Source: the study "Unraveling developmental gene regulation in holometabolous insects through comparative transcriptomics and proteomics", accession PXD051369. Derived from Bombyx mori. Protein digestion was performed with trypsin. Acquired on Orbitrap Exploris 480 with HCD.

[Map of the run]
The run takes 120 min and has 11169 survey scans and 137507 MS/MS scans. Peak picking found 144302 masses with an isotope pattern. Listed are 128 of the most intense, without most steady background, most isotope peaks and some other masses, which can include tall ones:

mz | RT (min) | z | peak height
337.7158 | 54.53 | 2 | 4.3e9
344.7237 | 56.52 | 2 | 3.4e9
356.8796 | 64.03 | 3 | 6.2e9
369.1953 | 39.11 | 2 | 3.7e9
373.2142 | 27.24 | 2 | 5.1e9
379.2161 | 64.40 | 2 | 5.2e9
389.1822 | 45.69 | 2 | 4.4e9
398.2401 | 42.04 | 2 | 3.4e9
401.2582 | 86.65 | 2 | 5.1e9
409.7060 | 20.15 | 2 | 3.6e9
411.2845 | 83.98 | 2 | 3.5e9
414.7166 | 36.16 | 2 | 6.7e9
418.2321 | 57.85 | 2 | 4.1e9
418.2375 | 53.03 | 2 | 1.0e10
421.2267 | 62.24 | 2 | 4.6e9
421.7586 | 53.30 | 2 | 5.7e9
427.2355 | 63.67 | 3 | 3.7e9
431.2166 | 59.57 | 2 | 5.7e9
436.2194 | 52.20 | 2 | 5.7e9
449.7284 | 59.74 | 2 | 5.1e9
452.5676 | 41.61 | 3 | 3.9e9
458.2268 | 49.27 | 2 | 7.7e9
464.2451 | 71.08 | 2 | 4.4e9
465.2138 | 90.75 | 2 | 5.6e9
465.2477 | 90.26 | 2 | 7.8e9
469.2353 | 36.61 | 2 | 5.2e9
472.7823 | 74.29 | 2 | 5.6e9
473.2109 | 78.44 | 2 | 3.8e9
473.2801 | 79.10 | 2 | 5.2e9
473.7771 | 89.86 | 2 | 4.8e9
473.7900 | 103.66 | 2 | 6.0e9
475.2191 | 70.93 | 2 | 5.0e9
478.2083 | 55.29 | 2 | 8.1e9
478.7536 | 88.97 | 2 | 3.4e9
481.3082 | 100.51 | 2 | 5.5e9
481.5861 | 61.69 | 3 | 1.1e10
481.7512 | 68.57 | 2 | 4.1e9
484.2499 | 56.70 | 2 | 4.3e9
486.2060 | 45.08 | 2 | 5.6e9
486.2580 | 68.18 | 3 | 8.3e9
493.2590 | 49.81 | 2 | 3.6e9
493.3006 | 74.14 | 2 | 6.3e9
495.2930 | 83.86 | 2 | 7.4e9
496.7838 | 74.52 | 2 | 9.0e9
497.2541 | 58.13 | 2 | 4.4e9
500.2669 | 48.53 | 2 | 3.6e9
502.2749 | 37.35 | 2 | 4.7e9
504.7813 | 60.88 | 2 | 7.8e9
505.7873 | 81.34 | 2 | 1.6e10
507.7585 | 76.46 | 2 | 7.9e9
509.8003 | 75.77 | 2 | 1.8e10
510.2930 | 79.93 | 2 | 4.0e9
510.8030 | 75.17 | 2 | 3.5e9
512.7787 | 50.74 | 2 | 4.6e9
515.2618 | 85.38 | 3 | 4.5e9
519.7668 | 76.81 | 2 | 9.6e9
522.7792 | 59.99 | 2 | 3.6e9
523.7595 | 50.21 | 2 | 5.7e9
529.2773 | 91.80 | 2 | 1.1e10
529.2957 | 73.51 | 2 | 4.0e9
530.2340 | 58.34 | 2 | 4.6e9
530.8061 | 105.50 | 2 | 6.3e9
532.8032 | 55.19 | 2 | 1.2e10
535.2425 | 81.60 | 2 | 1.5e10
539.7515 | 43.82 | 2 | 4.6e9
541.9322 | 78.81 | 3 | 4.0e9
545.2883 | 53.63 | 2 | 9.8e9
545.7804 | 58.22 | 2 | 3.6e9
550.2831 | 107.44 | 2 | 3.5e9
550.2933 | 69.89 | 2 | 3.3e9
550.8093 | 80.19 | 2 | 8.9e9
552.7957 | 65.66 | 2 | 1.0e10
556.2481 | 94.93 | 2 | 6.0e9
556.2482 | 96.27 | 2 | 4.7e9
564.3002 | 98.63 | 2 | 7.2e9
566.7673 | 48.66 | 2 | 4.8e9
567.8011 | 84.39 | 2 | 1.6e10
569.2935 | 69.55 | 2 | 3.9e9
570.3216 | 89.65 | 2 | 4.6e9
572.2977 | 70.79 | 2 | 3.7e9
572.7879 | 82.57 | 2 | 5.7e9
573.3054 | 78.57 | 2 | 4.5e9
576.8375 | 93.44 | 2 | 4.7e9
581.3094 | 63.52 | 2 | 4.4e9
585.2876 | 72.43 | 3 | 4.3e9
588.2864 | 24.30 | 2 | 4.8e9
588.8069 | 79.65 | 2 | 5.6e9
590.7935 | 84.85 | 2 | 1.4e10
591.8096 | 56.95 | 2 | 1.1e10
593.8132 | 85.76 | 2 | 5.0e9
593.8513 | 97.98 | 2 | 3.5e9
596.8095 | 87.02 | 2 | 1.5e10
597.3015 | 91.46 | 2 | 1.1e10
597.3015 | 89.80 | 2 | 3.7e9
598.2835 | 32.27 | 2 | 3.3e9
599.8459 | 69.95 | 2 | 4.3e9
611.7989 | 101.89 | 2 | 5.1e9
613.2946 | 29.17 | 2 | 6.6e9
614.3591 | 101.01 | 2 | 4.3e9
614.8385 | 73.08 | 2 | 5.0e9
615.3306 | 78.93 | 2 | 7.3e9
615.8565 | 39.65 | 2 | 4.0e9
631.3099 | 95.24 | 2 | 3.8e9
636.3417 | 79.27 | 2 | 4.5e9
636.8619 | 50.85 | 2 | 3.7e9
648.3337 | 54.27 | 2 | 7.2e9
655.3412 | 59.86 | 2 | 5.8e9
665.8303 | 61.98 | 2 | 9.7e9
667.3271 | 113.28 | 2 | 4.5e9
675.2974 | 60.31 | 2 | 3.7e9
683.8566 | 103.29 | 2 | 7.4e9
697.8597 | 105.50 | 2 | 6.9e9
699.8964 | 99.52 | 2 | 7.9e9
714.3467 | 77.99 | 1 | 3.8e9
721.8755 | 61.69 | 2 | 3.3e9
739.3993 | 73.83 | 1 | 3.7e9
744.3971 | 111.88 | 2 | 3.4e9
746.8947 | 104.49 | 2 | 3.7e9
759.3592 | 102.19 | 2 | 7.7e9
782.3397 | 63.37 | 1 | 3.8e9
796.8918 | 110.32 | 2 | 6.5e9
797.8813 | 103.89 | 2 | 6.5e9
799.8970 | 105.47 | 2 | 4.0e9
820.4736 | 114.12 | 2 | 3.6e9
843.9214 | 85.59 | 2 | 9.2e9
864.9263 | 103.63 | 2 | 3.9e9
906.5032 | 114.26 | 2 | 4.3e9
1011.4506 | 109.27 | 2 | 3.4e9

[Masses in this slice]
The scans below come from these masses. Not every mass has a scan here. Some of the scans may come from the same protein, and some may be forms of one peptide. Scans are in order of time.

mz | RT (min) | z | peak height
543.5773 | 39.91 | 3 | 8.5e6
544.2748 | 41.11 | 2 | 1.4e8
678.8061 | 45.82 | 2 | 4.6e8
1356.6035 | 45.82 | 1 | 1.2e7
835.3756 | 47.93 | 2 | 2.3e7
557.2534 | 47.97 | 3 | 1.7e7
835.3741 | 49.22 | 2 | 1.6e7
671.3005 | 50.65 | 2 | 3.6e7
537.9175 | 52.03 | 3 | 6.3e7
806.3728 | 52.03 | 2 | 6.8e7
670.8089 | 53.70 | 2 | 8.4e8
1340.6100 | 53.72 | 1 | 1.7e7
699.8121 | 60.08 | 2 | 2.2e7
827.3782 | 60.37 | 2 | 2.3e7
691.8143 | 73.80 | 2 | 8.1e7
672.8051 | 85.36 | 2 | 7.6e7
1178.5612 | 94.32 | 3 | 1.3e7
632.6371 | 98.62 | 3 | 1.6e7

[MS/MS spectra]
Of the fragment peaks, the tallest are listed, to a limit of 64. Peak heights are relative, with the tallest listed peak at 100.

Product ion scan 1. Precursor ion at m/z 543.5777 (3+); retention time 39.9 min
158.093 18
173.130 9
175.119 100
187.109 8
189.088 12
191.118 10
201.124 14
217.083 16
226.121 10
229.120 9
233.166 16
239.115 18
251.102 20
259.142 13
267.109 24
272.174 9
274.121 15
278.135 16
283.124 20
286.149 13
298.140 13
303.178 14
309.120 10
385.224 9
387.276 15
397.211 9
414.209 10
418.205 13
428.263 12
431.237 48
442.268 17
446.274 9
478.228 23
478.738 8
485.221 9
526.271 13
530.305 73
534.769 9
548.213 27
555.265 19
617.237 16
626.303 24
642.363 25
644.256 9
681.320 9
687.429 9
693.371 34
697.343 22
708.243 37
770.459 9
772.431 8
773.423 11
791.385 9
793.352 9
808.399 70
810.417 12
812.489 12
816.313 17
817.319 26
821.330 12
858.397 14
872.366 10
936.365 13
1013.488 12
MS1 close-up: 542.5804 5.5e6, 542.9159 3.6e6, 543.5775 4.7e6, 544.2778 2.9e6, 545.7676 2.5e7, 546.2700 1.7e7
Identified fragments: 175.119 (y1 +R), 303.178 (y2 +Q), 431.237 (y3 +Q), 530.305 (y4 +V), 693.371 (y5 +Y), 808.399 (y6 +N[+0.9840]), 548.213 (b4), 708.243 (b5 +C[+57.0215]), 821.330 (b6 +L), 936.365 (b7 +N[+0.9840]), 158.093 (y1-NH3), 286.149 (y2-NH3), 414.209 (y3-NH3), 201.124 (internal LN[+0.9840]-CO), 229.120 (internal LN[+0.9840]), 274.121 (internal C[+57.0215]L)
Rank 1: DRM[+15.9949]EC[+57.0215]LN[+0.9840]YVQQR - 99%

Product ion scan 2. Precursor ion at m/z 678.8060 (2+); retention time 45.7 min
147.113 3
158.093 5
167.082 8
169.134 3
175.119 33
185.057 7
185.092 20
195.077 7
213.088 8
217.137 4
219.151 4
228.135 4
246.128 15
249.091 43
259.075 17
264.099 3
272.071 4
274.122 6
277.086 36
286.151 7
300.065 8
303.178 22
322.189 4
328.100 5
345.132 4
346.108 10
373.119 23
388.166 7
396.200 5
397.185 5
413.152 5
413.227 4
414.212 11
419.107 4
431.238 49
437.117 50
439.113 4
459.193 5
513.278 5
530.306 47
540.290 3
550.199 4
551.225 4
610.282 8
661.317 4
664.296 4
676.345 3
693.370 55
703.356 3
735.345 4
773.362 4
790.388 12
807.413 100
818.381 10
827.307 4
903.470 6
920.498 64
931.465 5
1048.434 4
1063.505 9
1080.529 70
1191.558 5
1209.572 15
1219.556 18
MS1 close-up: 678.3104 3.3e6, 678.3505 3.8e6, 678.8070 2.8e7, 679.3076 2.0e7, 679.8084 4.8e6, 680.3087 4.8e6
Against scan 1, this peptide measures about 272.11 Da lighter. Shared peaks include scan 1's y1, y2, y3, y4 and y5.
Identified fragments: 175.119 (y1 +R), 303.178 (y2 +Q), 431.238 (y3 +Q), 530.306 (y4 +V), 693.370 (y5 +Y), 807.413 (y6 +N), 920.498 (y7 +L), 1080.529 (y8 +C[+57.0215]), 1209.572 (y9 +E), 277.086 (b2 +M[+15.9949]E), 437.117 (b3 +C[+57.0215]), 550.199 (b4 +L), 827.307 (b6 +NY), 158.093 (y1-NH3), 286.151 (y2-NH3), 413.227 (y3-H2O), 414.212 (y3-NH3), 513.278 (y4-NH3), 676.345 (y5-NH3), 790.388 (y6-NH3), 903.470 (y7-NH3), 1063.505 (y8-NH3), 1191.558 (y9-H2O), 213.088 (b2-CH4SO), 259.075 (b2-H2O), 373.119 (b3-CH4SO), 419.107 (b3-H2O), 249.091 (a2), 228.135 (internal LN), 246.128 (internal C[+57.0215]L-CO), 274.122 (internal C[+57.0215]L), 388.166 (internal C[+57.0215]LN)
Rank 1: M[+15.9949]EC[+57.0215]LNYVQQR - 99%

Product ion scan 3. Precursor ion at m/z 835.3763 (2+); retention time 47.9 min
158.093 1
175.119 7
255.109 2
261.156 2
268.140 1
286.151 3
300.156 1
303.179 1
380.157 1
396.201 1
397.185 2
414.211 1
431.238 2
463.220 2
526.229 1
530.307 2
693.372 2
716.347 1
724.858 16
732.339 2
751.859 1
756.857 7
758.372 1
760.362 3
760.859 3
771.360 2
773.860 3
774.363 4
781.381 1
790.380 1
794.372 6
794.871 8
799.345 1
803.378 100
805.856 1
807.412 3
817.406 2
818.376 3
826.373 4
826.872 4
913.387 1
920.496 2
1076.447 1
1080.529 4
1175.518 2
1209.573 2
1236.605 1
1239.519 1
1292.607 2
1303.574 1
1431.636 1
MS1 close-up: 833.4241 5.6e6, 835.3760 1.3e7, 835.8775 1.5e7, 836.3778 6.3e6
Relative to scan 1, the neutral mass is about 41.03 Da heavier. Recurring here: scan 1's y1, y2, y3, y4 and y5.
Identified fragments: 175.119 (y1 +R), 303.179 (y2 +Q), 431.238 (y3 +Q), 530.307 (y4 +V), 693.372 (y5 +Y), 807.412 (y6 +N), 920.496 (y7 +L), 1080.529 (y8 +C[+57.0215]), 1209.573 (y9 +E), 756.857 (y11²⁺ +RM[+15.9949]), 1239.519 (b9), 158.093 (y1-NH3), 414.211 (y3-NH3), 790.380 (y6-NH3), 1292.607 (y10-CH4SO), 724.858 (y11-CH4SO²⁺), 397.185 (b3-CH4SO), 526.229 (b4-CH4SO), 799.345 (b6-CH4SO), 913.387 (b7-CH4SO), 1076.447 (b8-CH4SO), 1175.518 (b9-CH4SO), 1303.574 (b10-CH4SO), 1431.636 (b11-CH4SO), 286.151 (a2), 803.378 (parent-CH4SO²⁺), 826.373 (parent-H2O²⁺), 826.872 (parent-NH3²⁺)
Rank 1: [+42.0106]-DRM[+15.9949]EC[+57.0215]LNYVQQR - 90%

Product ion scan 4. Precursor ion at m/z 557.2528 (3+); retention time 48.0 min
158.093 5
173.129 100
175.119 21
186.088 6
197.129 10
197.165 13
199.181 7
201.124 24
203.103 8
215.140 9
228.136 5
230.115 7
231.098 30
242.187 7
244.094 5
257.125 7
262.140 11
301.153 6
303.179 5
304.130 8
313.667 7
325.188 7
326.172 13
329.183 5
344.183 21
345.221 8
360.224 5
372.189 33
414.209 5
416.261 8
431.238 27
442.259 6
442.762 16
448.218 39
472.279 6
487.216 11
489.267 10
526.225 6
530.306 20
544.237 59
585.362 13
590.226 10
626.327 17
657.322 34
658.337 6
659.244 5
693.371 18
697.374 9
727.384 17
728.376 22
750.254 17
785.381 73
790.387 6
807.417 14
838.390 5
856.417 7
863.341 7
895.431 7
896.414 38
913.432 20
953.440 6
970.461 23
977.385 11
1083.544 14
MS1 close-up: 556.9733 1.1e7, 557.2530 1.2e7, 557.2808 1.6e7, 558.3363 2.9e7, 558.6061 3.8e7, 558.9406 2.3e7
Same neutral mass as scan 3, in a different charge state and at about the same time. Shared peaks include scan 3's y1, y2, y3, y4, y5 and y6.
Identified fragments: 175.119 (y1 +R), 303.179 (y2 +Q), 431.238 (y3 +Q), 530.306 (y4 +V), 693.371 (y5 +Y), 807.417 (y6 +N), 231.098 (b3²⁺ +[+42.0106]-DRM[+15.9949]), 590.226 (b4 +E), 750.254 (b5 +C[+57.0215]), 863.341 (b6 +L), 977.385 (b7 +N), 158.093 (y1-NH3), 414.209 (y3-NH3), 790.387 (y6-NH3), 526.225 (b4-CH4SO)
Rank 1: [+42.0106]-DRM[+15.9949]EC[+57.0215]LNYVQQR - 80%

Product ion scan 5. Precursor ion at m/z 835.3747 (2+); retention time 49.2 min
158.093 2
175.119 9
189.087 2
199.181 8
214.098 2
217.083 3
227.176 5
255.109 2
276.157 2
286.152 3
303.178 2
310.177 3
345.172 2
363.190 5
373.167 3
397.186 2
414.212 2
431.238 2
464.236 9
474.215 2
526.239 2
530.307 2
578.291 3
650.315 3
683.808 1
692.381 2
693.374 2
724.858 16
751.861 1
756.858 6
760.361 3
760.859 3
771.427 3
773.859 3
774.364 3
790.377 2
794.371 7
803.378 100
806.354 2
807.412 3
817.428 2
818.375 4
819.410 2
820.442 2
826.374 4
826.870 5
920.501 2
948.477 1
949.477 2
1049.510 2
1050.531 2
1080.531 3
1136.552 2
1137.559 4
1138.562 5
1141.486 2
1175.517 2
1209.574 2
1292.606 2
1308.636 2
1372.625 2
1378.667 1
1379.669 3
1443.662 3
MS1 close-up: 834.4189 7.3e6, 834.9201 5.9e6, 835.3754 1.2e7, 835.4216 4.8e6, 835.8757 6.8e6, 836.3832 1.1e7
Same precursor as scan 3. Shared peaks include scan 3's y3, y4, y5, y6, y7, y8, y9 and y11²⁺.
Identified fragments: 175.119 (y1 +R), 303.178 (y2 +Q), 431.238 (y3 +Q), 530.307 (y4 +V), 693.374 (y5 +Y), 807.412 (y6 +N), 920.501 (y7 +L), 1080.531 (y8 +C[+57.0215]), 1209.574 (y9 +E), 756.858 (y11²⁺ +RM[+15.9949]), 158.093 (y1-NH3), 414.212 (y3-NH3), 1292.606 (y10-CH4SO), 724.858 (y11-CH4SO²⁺), 397.186 (b3-CH4SO), 1175.517 (b9-CH4SO), 286.152 (a2), 803.378 (parent-CH4SO²⁺), 826.374 (parent-H2O²⁺), 826.870 (parent-NH3²⁺)
Rank 1: [+42.0106]-DRM[+15.9949]EC[+57.0215]LNYVQQR - 90%

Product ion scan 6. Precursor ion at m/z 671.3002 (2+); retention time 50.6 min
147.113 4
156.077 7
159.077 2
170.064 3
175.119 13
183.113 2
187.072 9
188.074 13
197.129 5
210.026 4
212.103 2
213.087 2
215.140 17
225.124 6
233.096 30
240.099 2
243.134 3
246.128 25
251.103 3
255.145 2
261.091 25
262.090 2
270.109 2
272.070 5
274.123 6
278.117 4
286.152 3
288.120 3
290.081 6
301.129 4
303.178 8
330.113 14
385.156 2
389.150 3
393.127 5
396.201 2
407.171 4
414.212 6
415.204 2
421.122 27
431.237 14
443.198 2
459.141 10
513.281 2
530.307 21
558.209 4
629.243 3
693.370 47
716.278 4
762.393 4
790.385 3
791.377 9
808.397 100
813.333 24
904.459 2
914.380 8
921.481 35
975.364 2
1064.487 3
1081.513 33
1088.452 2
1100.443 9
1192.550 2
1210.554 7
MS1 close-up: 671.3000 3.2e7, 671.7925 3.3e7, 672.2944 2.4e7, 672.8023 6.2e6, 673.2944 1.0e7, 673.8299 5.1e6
Against scan 2, this peptide measures about 15.01 Da lighter. Recurring here: scan 2's y1, y2, y3, y4 and y5.
Identified fragments: 175.119 (y1 +R), 303.178 (y2 +Q), 431.237 (y3 +Q), 530.307 (y4 +V), 693.370 (y5 +Y), 808.397 (y6 +N[+0.9840]), 921.481 (y7 +L), 1081.513 (y8 +C[+57.0215]), 1210.554 (y9 +E), 261.091 (b2 +ME), 421.122 (b3 +C[+57.0215]), 286.152 (y2-NH3), 414.212 (y3-NH3), 513.281 (y4-NH3), 791.377 (y6-NH3), 904.459 (y7-NH3), 1064.487 (y8-NH3), 1192.550 (y9-H2O), 233.096 (a2), 393.127 (a3), 246.128 (internal C[+57.0215]L-CO), 272.070 (internal EC[+57.0215]-H2O), 274.123 (internal C[+57.0215]L), 290.081 (internal EC[+57.0215]), 389.150 (internal C[+57.0215]LN[+0.9840])
Rank 1: MEC[+57.0215]LN[+0.9840]YVQQR - 99%

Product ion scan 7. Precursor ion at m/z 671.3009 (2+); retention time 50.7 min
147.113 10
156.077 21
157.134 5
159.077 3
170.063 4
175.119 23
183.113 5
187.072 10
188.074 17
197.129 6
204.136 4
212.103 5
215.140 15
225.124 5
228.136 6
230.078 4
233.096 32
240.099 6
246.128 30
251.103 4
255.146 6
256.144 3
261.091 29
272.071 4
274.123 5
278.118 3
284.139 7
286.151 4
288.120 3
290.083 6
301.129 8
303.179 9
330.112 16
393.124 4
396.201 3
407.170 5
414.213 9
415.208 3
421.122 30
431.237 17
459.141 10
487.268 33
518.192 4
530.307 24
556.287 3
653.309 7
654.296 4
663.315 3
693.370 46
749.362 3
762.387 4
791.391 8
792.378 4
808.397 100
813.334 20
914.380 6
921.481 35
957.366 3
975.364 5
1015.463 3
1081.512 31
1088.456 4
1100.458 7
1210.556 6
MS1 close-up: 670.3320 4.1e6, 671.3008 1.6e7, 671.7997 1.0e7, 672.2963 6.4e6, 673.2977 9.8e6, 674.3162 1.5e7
Same precursor as scan 6 and at about the same time. Shared peaks include scan 6's y2, y3, y4, y5, y6, y7, y8 and y9.
Identified fragments: 175.119 (y1 +R), 303.179 (y2 +Q), 431.237 (y3 +Q), 530.307 (y4 +V), 693.370 (y5 +Y), 808.397 (y6 +N[+0.9840]), 921.481 (y7 +L), 1081.512 (y8 +C[+57.0215]), 1210.556 (y9 +E), 261.091 (b2 +ME), 421.122 (b3 +C[+57.0215]), 286.151 (y2-NH3), 414.213 (y3-NH3), 233.096 (a2), 393.124 (a3), 228.136 (internal VQ), 246.128 (internal C[+57.0215]L-CO), 272.071 (internal EC[+57.0215]-H2O), 274.123 (internal C[+57.0215]L), 290.083 (internal EC[+57.0215]), 518.192 (internal EC[+57.0215]LN[+0.9840])
Rank 1: MEC[+57.0215]LN[+0.9840]YVQQR - 99%

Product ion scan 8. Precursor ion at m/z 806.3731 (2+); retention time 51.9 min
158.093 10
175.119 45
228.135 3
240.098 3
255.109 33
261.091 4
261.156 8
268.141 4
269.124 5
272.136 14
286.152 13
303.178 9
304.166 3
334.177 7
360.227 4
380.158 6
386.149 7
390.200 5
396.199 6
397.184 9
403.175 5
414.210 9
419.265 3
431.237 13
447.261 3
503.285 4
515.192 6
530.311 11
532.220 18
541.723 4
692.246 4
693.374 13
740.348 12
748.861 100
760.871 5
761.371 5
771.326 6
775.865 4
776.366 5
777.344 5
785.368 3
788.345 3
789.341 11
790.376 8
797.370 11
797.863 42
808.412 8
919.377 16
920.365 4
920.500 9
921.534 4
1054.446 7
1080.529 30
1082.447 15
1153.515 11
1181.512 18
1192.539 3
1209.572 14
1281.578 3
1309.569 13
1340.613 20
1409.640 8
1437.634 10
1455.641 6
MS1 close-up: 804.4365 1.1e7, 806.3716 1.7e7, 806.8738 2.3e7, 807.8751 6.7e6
Relative to scan 1, this peptide measures about 16.98 Da lighter. Recurring here: that scan's y1, y2, y3, y4 and y5. Moved by the same mass: that scan's b7 to 919.377.
Identified fragments: 175.119 (y1 +R), 303.178 (y2 +Q), 431.237 (y3 +Q), 530.311 (y4 +V), 693.374 (y5 +Y), 920.500 (y7 +LN), 1080.529 (y8 +C[+57.0215]), 1209.572 (y9 +E), 1340.613 (y10 +M), 748.861 (y11²⁺ +R), 272.136 (b2 +DR), 403.175 (b3 +M), 532.220 (b4 +E), 692.246 (b5 +C[+57.0215]), 919.377 (b7 +LN), 1082.447 (b8 +Y), 541.723 (b8²⁺), 1181.512 (b9 +V), 1309.569 (b10 +Q), 1437.634 (b11 +Q), 158.093 (y1-NH3), 286.152 (y2-NH3), 414.210 (y3-NH3), 1192.539 (y9-NH3), 740.348 (y11-NH3²⁺), 255.109 (b2-NH3), 386.149 (b3-NH3), 515.192 (b4-NH3), 1054.446 (a8), 1153.515 (a9), 1281.578 (a10), 1409.640 (a11), 797.370 (parent-H2O²⁺), 797.863 (parent-NH3²⁺), 228.135 (internal LN), 261.091 (internal ME)
Rank 1: DRMEC[+57.0215]LNYVQQR - 99%

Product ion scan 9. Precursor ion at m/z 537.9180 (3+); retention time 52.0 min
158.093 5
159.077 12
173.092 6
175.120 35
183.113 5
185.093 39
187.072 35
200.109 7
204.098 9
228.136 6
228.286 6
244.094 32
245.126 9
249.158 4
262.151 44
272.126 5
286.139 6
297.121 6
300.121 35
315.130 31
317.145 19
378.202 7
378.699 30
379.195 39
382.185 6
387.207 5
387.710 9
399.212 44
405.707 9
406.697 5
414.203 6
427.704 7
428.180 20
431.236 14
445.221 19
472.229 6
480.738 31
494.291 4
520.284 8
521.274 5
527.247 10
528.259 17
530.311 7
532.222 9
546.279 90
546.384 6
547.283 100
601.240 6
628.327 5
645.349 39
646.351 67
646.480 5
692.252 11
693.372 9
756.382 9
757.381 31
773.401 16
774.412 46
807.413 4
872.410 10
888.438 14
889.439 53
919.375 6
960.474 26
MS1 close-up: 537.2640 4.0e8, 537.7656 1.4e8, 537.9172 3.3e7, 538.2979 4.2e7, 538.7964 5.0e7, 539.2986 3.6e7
Same neutral mass as scan 8, at another charge and at about the same time. Recurring here: scan 8's b4, b5, b7, y1, y3, y4 and y5.
Identified fragments: 175.120 (y1 +R), 431.236 (y3 +QQ), 530.311 (y4 +V), 693.372 (y5 +Y), 807.413 (y6 +N), 532.222 (b4), 692.252 (b5 +C[+57.0215]), 919.375 (b7 +LN), 158.093 (y1-NH3), 414.203 (y3-NH3)
Rank 1: DRMEC[+57.0215]LNYVQQR - 90%

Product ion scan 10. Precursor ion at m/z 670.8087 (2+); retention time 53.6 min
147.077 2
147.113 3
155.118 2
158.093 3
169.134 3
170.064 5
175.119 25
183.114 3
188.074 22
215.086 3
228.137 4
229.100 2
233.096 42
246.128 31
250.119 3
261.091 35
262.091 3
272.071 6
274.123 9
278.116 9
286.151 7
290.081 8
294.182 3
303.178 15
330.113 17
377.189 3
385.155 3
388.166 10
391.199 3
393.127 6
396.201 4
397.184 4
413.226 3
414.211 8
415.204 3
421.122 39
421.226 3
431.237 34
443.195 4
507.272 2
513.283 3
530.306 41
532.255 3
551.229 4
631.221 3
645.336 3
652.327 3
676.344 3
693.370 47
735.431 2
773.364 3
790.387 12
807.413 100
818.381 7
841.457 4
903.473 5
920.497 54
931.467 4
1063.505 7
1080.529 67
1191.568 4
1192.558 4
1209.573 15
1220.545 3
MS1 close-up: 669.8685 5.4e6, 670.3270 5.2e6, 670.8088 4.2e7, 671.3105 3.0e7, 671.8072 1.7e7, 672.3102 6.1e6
Compared with scan 6, the neutral mass is about 0.98 Da lighter. Shared peaks include scan 6's b2, b3, y1, y2, y3, y4 and y5. Shifted by that mass: that scan's y6 to 807.413, y7 to 920.497, y8 to 1080.529, y9 to 1209.573.
Identified fragments: 175.119 (y1 +R), 303.178 (y2 +Q), 431.237 (y3 +Q), 530.306 (y4 +V), 693.370 (y5 +Y), 807.413 (y6 +N), 920.497 (y7 +L), 1080.529 (y8 +C[+57.0215]), 1209.573 (y9 +E), 261.091 (b2 +ME), 421.122 (b3 +C[+57.0215]), 158.093 (y1-NH3), 286.151 (y2-NH3), 413.226 (y3-H2O), 414.211 (y3-NH3), 513.283 (y4-NH3), 676.344 (y5-NH3), 790.387 (y6-NH3), 903.473 (y7-NH3), 1063.505 (y8-NH3), 532.255 (y8-NH3²⁺), 1191.568 (y9-H2O), 631.221 (b5-NH3), 233.096 (a2), 393.127 (a3), 228.137 (internal LN), 246.128 (internal C[+57.0215]L-CO), 250.119 (internal NY-CO), 272.071 (internal EC[+57.0215]-H2O), 274.123 (internal C[+57.0215]L), 278.116 (internal NY), 290.081 (internal EC[+57.0215]), 388.166 (internal C[+57.0215]LN), 391.199 (internal LNY), 551.229 (internal C[+57.0215]LNY)
Rank 1: MEC[+57.0215]LNYVQQR - 99%

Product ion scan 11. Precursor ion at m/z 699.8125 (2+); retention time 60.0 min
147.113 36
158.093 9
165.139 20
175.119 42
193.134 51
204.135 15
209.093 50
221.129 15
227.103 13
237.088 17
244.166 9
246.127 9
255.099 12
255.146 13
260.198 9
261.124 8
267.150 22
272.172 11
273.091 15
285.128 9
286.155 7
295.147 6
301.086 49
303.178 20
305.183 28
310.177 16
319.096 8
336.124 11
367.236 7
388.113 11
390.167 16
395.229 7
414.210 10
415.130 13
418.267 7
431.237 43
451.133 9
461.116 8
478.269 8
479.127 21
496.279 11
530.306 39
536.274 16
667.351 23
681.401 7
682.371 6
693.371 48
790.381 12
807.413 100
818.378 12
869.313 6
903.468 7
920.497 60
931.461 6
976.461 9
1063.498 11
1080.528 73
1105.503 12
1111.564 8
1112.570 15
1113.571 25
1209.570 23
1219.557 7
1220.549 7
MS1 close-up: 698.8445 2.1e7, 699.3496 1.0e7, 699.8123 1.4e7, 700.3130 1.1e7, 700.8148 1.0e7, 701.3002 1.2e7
Relative to scan 2, this peptide measures about 42.01 Da heavier. Recurring here: that scan's y2, y3, y4, y5, y6, y7, y8 and y9. Shifted by that mass: that scan's b2 to 319.096, b3 to 479.127, b6 to 869.313.
Identified fragments: 175.119 (y1 +R), 303.178 (y2 +Q), 431.237 (y3 +Q), 530.306 (y4 +V), 693.371 (y5 +Y), 807.413 (y6 +N), 920.497 (y7 +L), 1080.528 (y8 +C[+57.0215]), 1209.570 (y9 +E), 319.096 (b2 +[+42.0106]-M[+15.9949]E), 479.127 (b3 +C[+57.0215]), 869.313 (b6 +LNY), 158.093 (y1-NH3), 286.155 (y2-NH3), 414.210 (y3-NH3), 790.381 (y6-NH3), 903.468 (y7-NH3), 1063.498 (y8-NH3), 255.099 (b2-CH4SO), 301.086 (b2-H2O), 415.130 (b3-CH4SO), 461.116 (b3-H2O), 451.133 (a3)
Rank 1: [+42.0106]-M[+15.9949]EC[+57.0215]LNYVQQR - 90%

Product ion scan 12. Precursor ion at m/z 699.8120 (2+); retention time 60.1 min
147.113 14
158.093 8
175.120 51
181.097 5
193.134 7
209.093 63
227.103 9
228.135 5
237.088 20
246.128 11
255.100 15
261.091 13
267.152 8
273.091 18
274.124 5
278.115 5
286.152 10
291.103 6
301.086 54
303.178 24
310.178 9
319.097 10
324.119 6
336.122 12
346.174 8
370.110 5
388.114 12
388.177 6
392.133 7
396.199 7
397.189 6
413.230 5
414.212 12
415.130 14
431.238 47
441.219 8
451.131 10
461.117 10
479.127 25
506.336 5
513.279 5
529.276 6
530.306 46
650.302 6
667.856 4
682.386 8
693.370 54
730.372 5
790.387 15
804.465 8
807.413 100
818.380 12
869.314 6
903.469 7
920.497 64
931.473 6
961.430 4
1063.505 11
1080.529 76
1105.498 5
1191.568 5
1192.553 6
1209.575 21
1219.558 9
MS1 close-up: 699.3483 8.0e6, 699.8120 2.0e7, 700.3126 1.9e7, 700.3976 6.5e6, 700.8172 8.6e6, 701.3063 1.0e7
The same precursor as scan 11 and at about the same time. Recurring here: scan 11's y2, y3, y4, y5, y6, y7, y8 and y9.
Identified fragments: 175.120 (y1 +R), 303.178 (y2 +Q), 431.238 (y3 +Q), 530.306 (y4 +V), 693.370 (y5 +Y), 807.413 (y6 +N), 920.497 (y7 +L), 1080.529 (y8 +C[+57.0215]), 1209.575 (y9 +E), 319.097 (b2 +[+42.0106]-M[+15.9949]E), 479.127 (b3 +C[+57.0215]), 869.314 (b6 +LNY), 158.093 (y1-NH3), 286.152 (y2-NH3), 413.230 (y3-H2O), 414.212 (y3-NH3), 513.279 (y4-NH3), 790.387 (y6-NH3), 903.469 (y7-NH3), 1063.505 (y8-NH3), 1191.568 (y9-H2O), 1192.553 (y9-NH3), 255.100 (b2-CH4SO), 301.086 (b2-H2O), 415.130 (b3-CH4SO), 461.117 (b3-H2O), 291.103 (a2), 451.131 (a3), 228.135 (internal LN), 246.128 (internal C[+57.0215]L-CO), 274.124 (internal C[+57.0215]L), 278.115 (internal NY)
Rank 1: [+42.0106]-M[+15.9949]EC[+57.0215]LNYVQQR - 90%

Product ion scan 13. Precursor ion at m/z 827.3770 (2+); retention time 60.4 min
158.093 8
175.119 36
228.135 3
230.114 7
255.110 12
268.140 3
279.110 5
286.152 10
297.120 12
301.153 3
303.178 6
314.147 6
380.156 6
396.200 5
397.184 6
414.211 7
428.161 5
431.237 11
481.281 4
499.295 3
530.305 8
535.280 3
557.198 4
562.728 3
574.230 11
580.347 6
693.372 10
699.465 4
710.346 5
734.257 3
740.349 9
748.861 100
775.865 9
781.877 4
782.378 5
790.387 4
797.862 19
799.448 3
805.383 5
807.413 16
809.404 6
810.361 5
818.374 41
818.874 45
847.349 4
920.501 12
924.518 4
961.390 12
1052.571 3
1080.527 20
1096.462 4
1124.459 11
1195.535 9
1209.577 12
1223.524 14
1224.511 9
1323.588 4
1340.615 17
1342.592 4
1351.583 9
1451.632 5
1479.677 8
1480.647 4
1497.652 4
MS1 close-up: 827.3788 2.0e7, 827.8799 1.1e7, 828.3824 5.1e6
Compared with scan 5, this peptide measures about 16.00 Da lighter. The peaks in common include that scan's y2, y3, y4, y5, y6, y7, y8 and y9. Shifted by that mass, divided by the ion's charge: scan 5's y11²⁺ to 748.861.
Identified fragments: 175.119 (y1 +R), 303.178 (y2 +Q), 431.237 (y3 +Q), 530.305 (y4 +V), 693.372 (y5 +Y), 807.413 (y6 +N), 920.501 (y7 +L), 1080.527 (y8 +C[+57.0215]), 1209.577 (y9 +E), 1340.615 (y10 +M), 748.861 (y11²⁺ +R), 314.147 (b2 +[+42.0106]-DR), 574.230 (b4 +ME), 734.257 (b5 +C[+57.0215]), 847.349 (b6 +L), 961.390 (b7 +N), 1124.459 (b8 +Y), 562.728 (b8²⁺), 1223.524 (b9 +V), 1351.583 (b10 +Q), 158.093 (y1-NH3), 414.211 (y3-NH3), 790.387 (y6-NH3), 1323.588 (y10-NH3), 1479.677 (y11-NH3), 740.349 (y11-NH3²⁺), 297.120 (b2-NH3), 428.161 (b3-NH3), 557.198 (b4-NH3), 286.152 (a2), 1096.462 (a8), 1195.535 (a9), 818.374 (parent-H2O²⁺), 818.874 (parent-NH3²⁺), 228.135 (internal LN)
Rank 1: [+42.0106]-DRMEC[+57.0215]LNYVQQR - 90%

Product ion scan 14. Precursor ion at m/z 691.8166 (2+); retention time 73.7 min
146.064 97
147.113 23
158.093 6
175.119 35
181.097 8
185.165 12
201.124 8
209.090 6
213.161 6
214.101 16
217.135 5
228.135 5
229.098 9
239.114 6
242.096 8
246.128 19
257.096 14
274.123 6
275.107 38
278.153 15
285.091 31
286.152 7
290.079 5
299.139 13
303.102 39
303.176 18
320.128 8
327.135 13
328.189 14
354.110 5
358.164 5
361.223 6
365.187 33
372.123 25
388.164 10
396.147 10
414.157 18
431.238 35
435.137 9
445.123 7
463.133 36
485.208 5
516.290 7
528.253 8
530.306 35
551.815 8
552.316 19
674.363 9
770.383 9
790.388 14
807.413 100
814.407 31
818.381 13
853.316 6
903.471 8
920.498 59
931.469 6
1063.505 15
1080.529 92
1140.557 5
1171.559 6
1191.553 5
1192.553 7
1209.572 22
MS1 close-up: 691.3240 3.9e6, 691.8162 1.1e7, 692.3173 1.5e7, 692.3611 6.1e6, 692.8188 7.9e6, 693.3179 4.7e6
Against scan 2, this peptide measures about 26.02 Da heavier. The peaks in common include that scan's y1, y2, y3, y4, y6, y7, y8 and y9. Shifted by that mass: that scan's b2 to 303.102, b3 to 463.133.
Identified fragments: 175.119 (y1 +R), 303.176 (y2 +Q), 431.238 (y3 +Q), 530.306 (y4 +V), 807.413 (y6 +NY), 920.498 (y7 +L), 1080.529 (y8 +C[+57.0215]), 1209.572 (y9 +E), 303.102 (b2 +[+26.0157]-M[+15.9949]E), 463.133 (b3 +C[+57.0215]), 158.093 (y1-NH3), 286.152 (y2-NH3), 790.388 (y6-NH3), 903.471 (y7-NH3), 1063.505 (y8-NH3), 1191.553 (y9-H2O), 1192.553 (y9-NH3), 285.091 (b2-H2O), 445.123 (b3-H2O), 146.064 (a1), 275.107 (a2), 435.137 (a3), 228.135 (internal LN), 246.128 (internal C[+57.0215]L-CO), 274.123 (internal C[+57.0215]L), 290.079 (internal EC[+57.0215]), 388.164 (internal C[+57.0215]LN)
Rank 1: [+26.0157]-M[+15.9949]EC[+57.0215]LNYVQQR - 90%

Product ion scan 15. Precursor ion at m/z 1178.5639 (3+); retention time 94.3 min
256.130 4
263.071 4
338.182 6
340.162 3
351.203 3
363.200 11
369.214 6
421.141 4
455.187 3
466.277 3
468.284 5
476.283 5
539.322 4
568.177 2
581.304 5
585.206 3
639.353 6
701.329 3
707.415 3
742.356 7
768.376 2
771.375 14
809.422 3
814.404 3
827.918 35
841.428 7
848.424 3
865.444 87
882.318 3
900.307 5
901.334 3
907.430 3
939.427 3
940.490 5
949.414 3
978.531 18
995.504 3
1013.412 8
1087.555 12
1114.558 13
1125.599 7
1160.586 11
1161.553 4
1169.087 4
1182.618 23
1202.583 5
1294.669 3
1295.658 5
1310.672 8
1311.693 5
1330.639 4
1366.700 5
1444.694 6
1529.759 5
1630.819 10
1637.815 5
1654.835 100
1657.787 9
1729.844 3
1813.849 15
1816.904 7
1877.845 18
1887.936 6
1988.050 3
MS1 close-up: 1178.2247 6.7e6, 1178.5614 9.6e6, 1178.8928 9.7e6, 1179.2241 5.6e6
Identified fragments: 338.182 (y2 +YR), 742.356 (y5 +FQE), 841.428 (y6 +V), 940.490 (y7 +V), 1087.555 (y8 +F), 1202.583 (y9 +D), 1330.639 (y10 +Q), 1444.694 (y11 +N), 771.375 (y12²⁺ +P), 1654.835 (y13 +I), 827.918 (y13²⁺), 995.504 (b18²⁺), 1637.815 (y13-NH3), 1657.787 (y28-NH3²⁺), 340.162 (internal PNQ), 455.187 (internal PNQD), 701.329 (internal PNQDFV)
Rank 1: QADFVPVDPEDMYVAAKIPNQDFVVFQEYR at M+3 - 50%; alternatively Q[+0.9840]ADFVPVDPEDMYVAAKIPNQDFVVFQEYR at M+2 - 40%
Either deamidation, or the instrument picked a heavier isotope.

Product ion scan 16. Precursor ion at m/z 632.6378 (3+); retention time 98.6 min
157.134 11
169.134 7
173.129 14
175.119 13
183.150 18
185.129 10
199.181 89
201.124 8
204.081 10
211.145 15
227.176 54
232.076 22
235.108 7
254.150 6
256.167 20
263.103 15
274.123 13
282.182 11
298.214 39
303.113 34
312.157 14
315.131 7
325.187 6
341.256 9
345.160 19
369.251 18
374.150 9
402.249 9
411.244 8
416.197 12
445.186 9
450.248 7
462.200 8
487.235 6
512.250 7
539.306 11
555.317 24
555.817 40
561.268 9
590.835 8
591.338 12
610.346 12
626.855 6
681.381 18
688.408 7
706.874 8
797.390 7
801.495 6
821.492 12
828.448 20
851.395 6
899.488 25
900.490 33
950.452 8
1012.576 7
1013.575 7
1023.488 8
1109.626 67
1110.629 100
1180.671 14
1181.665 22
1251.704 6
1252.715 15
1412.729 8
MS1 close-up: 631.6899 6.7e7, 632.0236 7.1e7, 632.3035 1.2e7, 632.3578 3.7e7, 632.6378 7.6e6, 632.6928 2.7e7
Identified fragments: 797.390 (y7), 1023.488 (y9 +PE), 512.250 (y9²⁺), 315.131 (b3 +QAD), 462.200 (b4 +F), 561.268 (b5 +V), 201.124 (y2-NH3)
Rank 1: QADFVPVDPEDMYVAAK at M+1 - 40%

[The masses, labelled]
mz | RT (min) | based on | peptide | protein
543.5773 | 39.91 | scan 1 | DRM[+15.9949]EC[+57.0215]LN[+0.9840]YVQQR | Transferrin (O97158)
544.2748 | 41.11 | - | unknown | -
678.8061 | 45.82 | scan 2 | M[+15.9949]EC[+57.0215]LNYVQQR | Transferrin (O97158)
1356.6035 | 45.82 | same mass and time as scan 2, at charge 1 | M[+15.9949]EC[+57.0215]LNYVQQR | Transferrin (O97158)
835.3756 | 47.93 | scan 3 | [+42.0106]-DRM[+15.9949]EC[+57.0215]LNYVQQR | Transferrin (O97158)
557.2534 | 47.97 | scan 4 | [+42.0106]-DRM[+15.9949]EC[+57.0215]LNYVQQR (uncertain) | Transferrin (O97158), if the peptide is right
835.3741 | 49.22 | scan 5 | [+42.0106]-DRM[+15.9949]EC[+57.0215]LNYVQQR | Transferrin (O97158)
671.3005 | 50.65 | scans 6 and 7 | MEC[+57.0215]LN[+0.9840]YVQQR | Transferrin (O97158)
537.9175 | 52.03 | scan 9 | DRMEC[+57.0215]LNYVQQR | Transferrin (O97158)
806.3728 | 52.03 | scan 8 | DRMEC[+57.0215]LNYVQQR | Transferrin (O97158)
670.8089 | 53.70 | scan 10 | MEC[+57.0215]LNYVQQR | Transferrin (O97158)
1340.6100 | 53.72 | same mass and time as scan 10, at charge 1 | MEC[+57.0215]LNYVQQR | Transferrin (O97158)
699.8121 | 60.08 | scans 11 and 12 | [+42.0106]-M[+15.9949]EC[+57.0215]LNYVQQR | Transferrin (O97158)
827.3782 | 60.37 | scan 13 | [+42.0106]-DRMEC[+57.0215]LNYVQQR | Transferrin (O97158)
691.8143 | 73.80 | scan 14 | [+26.0157]-M[+15.9949]EC[+57.0215]LNYVQQR | Transferrin (O97158)
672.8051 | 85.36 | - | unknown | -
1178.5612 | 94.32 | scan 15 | QADFVPVDPEDMYVAAKIPNQDFVVFQEYR at M+3 (uncertain) | Transferrin (O97158)
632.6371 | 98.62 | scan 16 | QADFVPVDPEDMYVAAK at M+1 (only a guess) | Transferrin (O97158), if the peptide is right

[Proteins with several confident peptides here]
- Scans 1, 2, 3, 5, 6, 7, 8, 9, 10, 11, 12, 13, 14 and 15: 3 peptides of Transferrin (692564, O97158). These scans cover residues 56-97 of its 681 residues. Scans 4 and 16 may belong here too.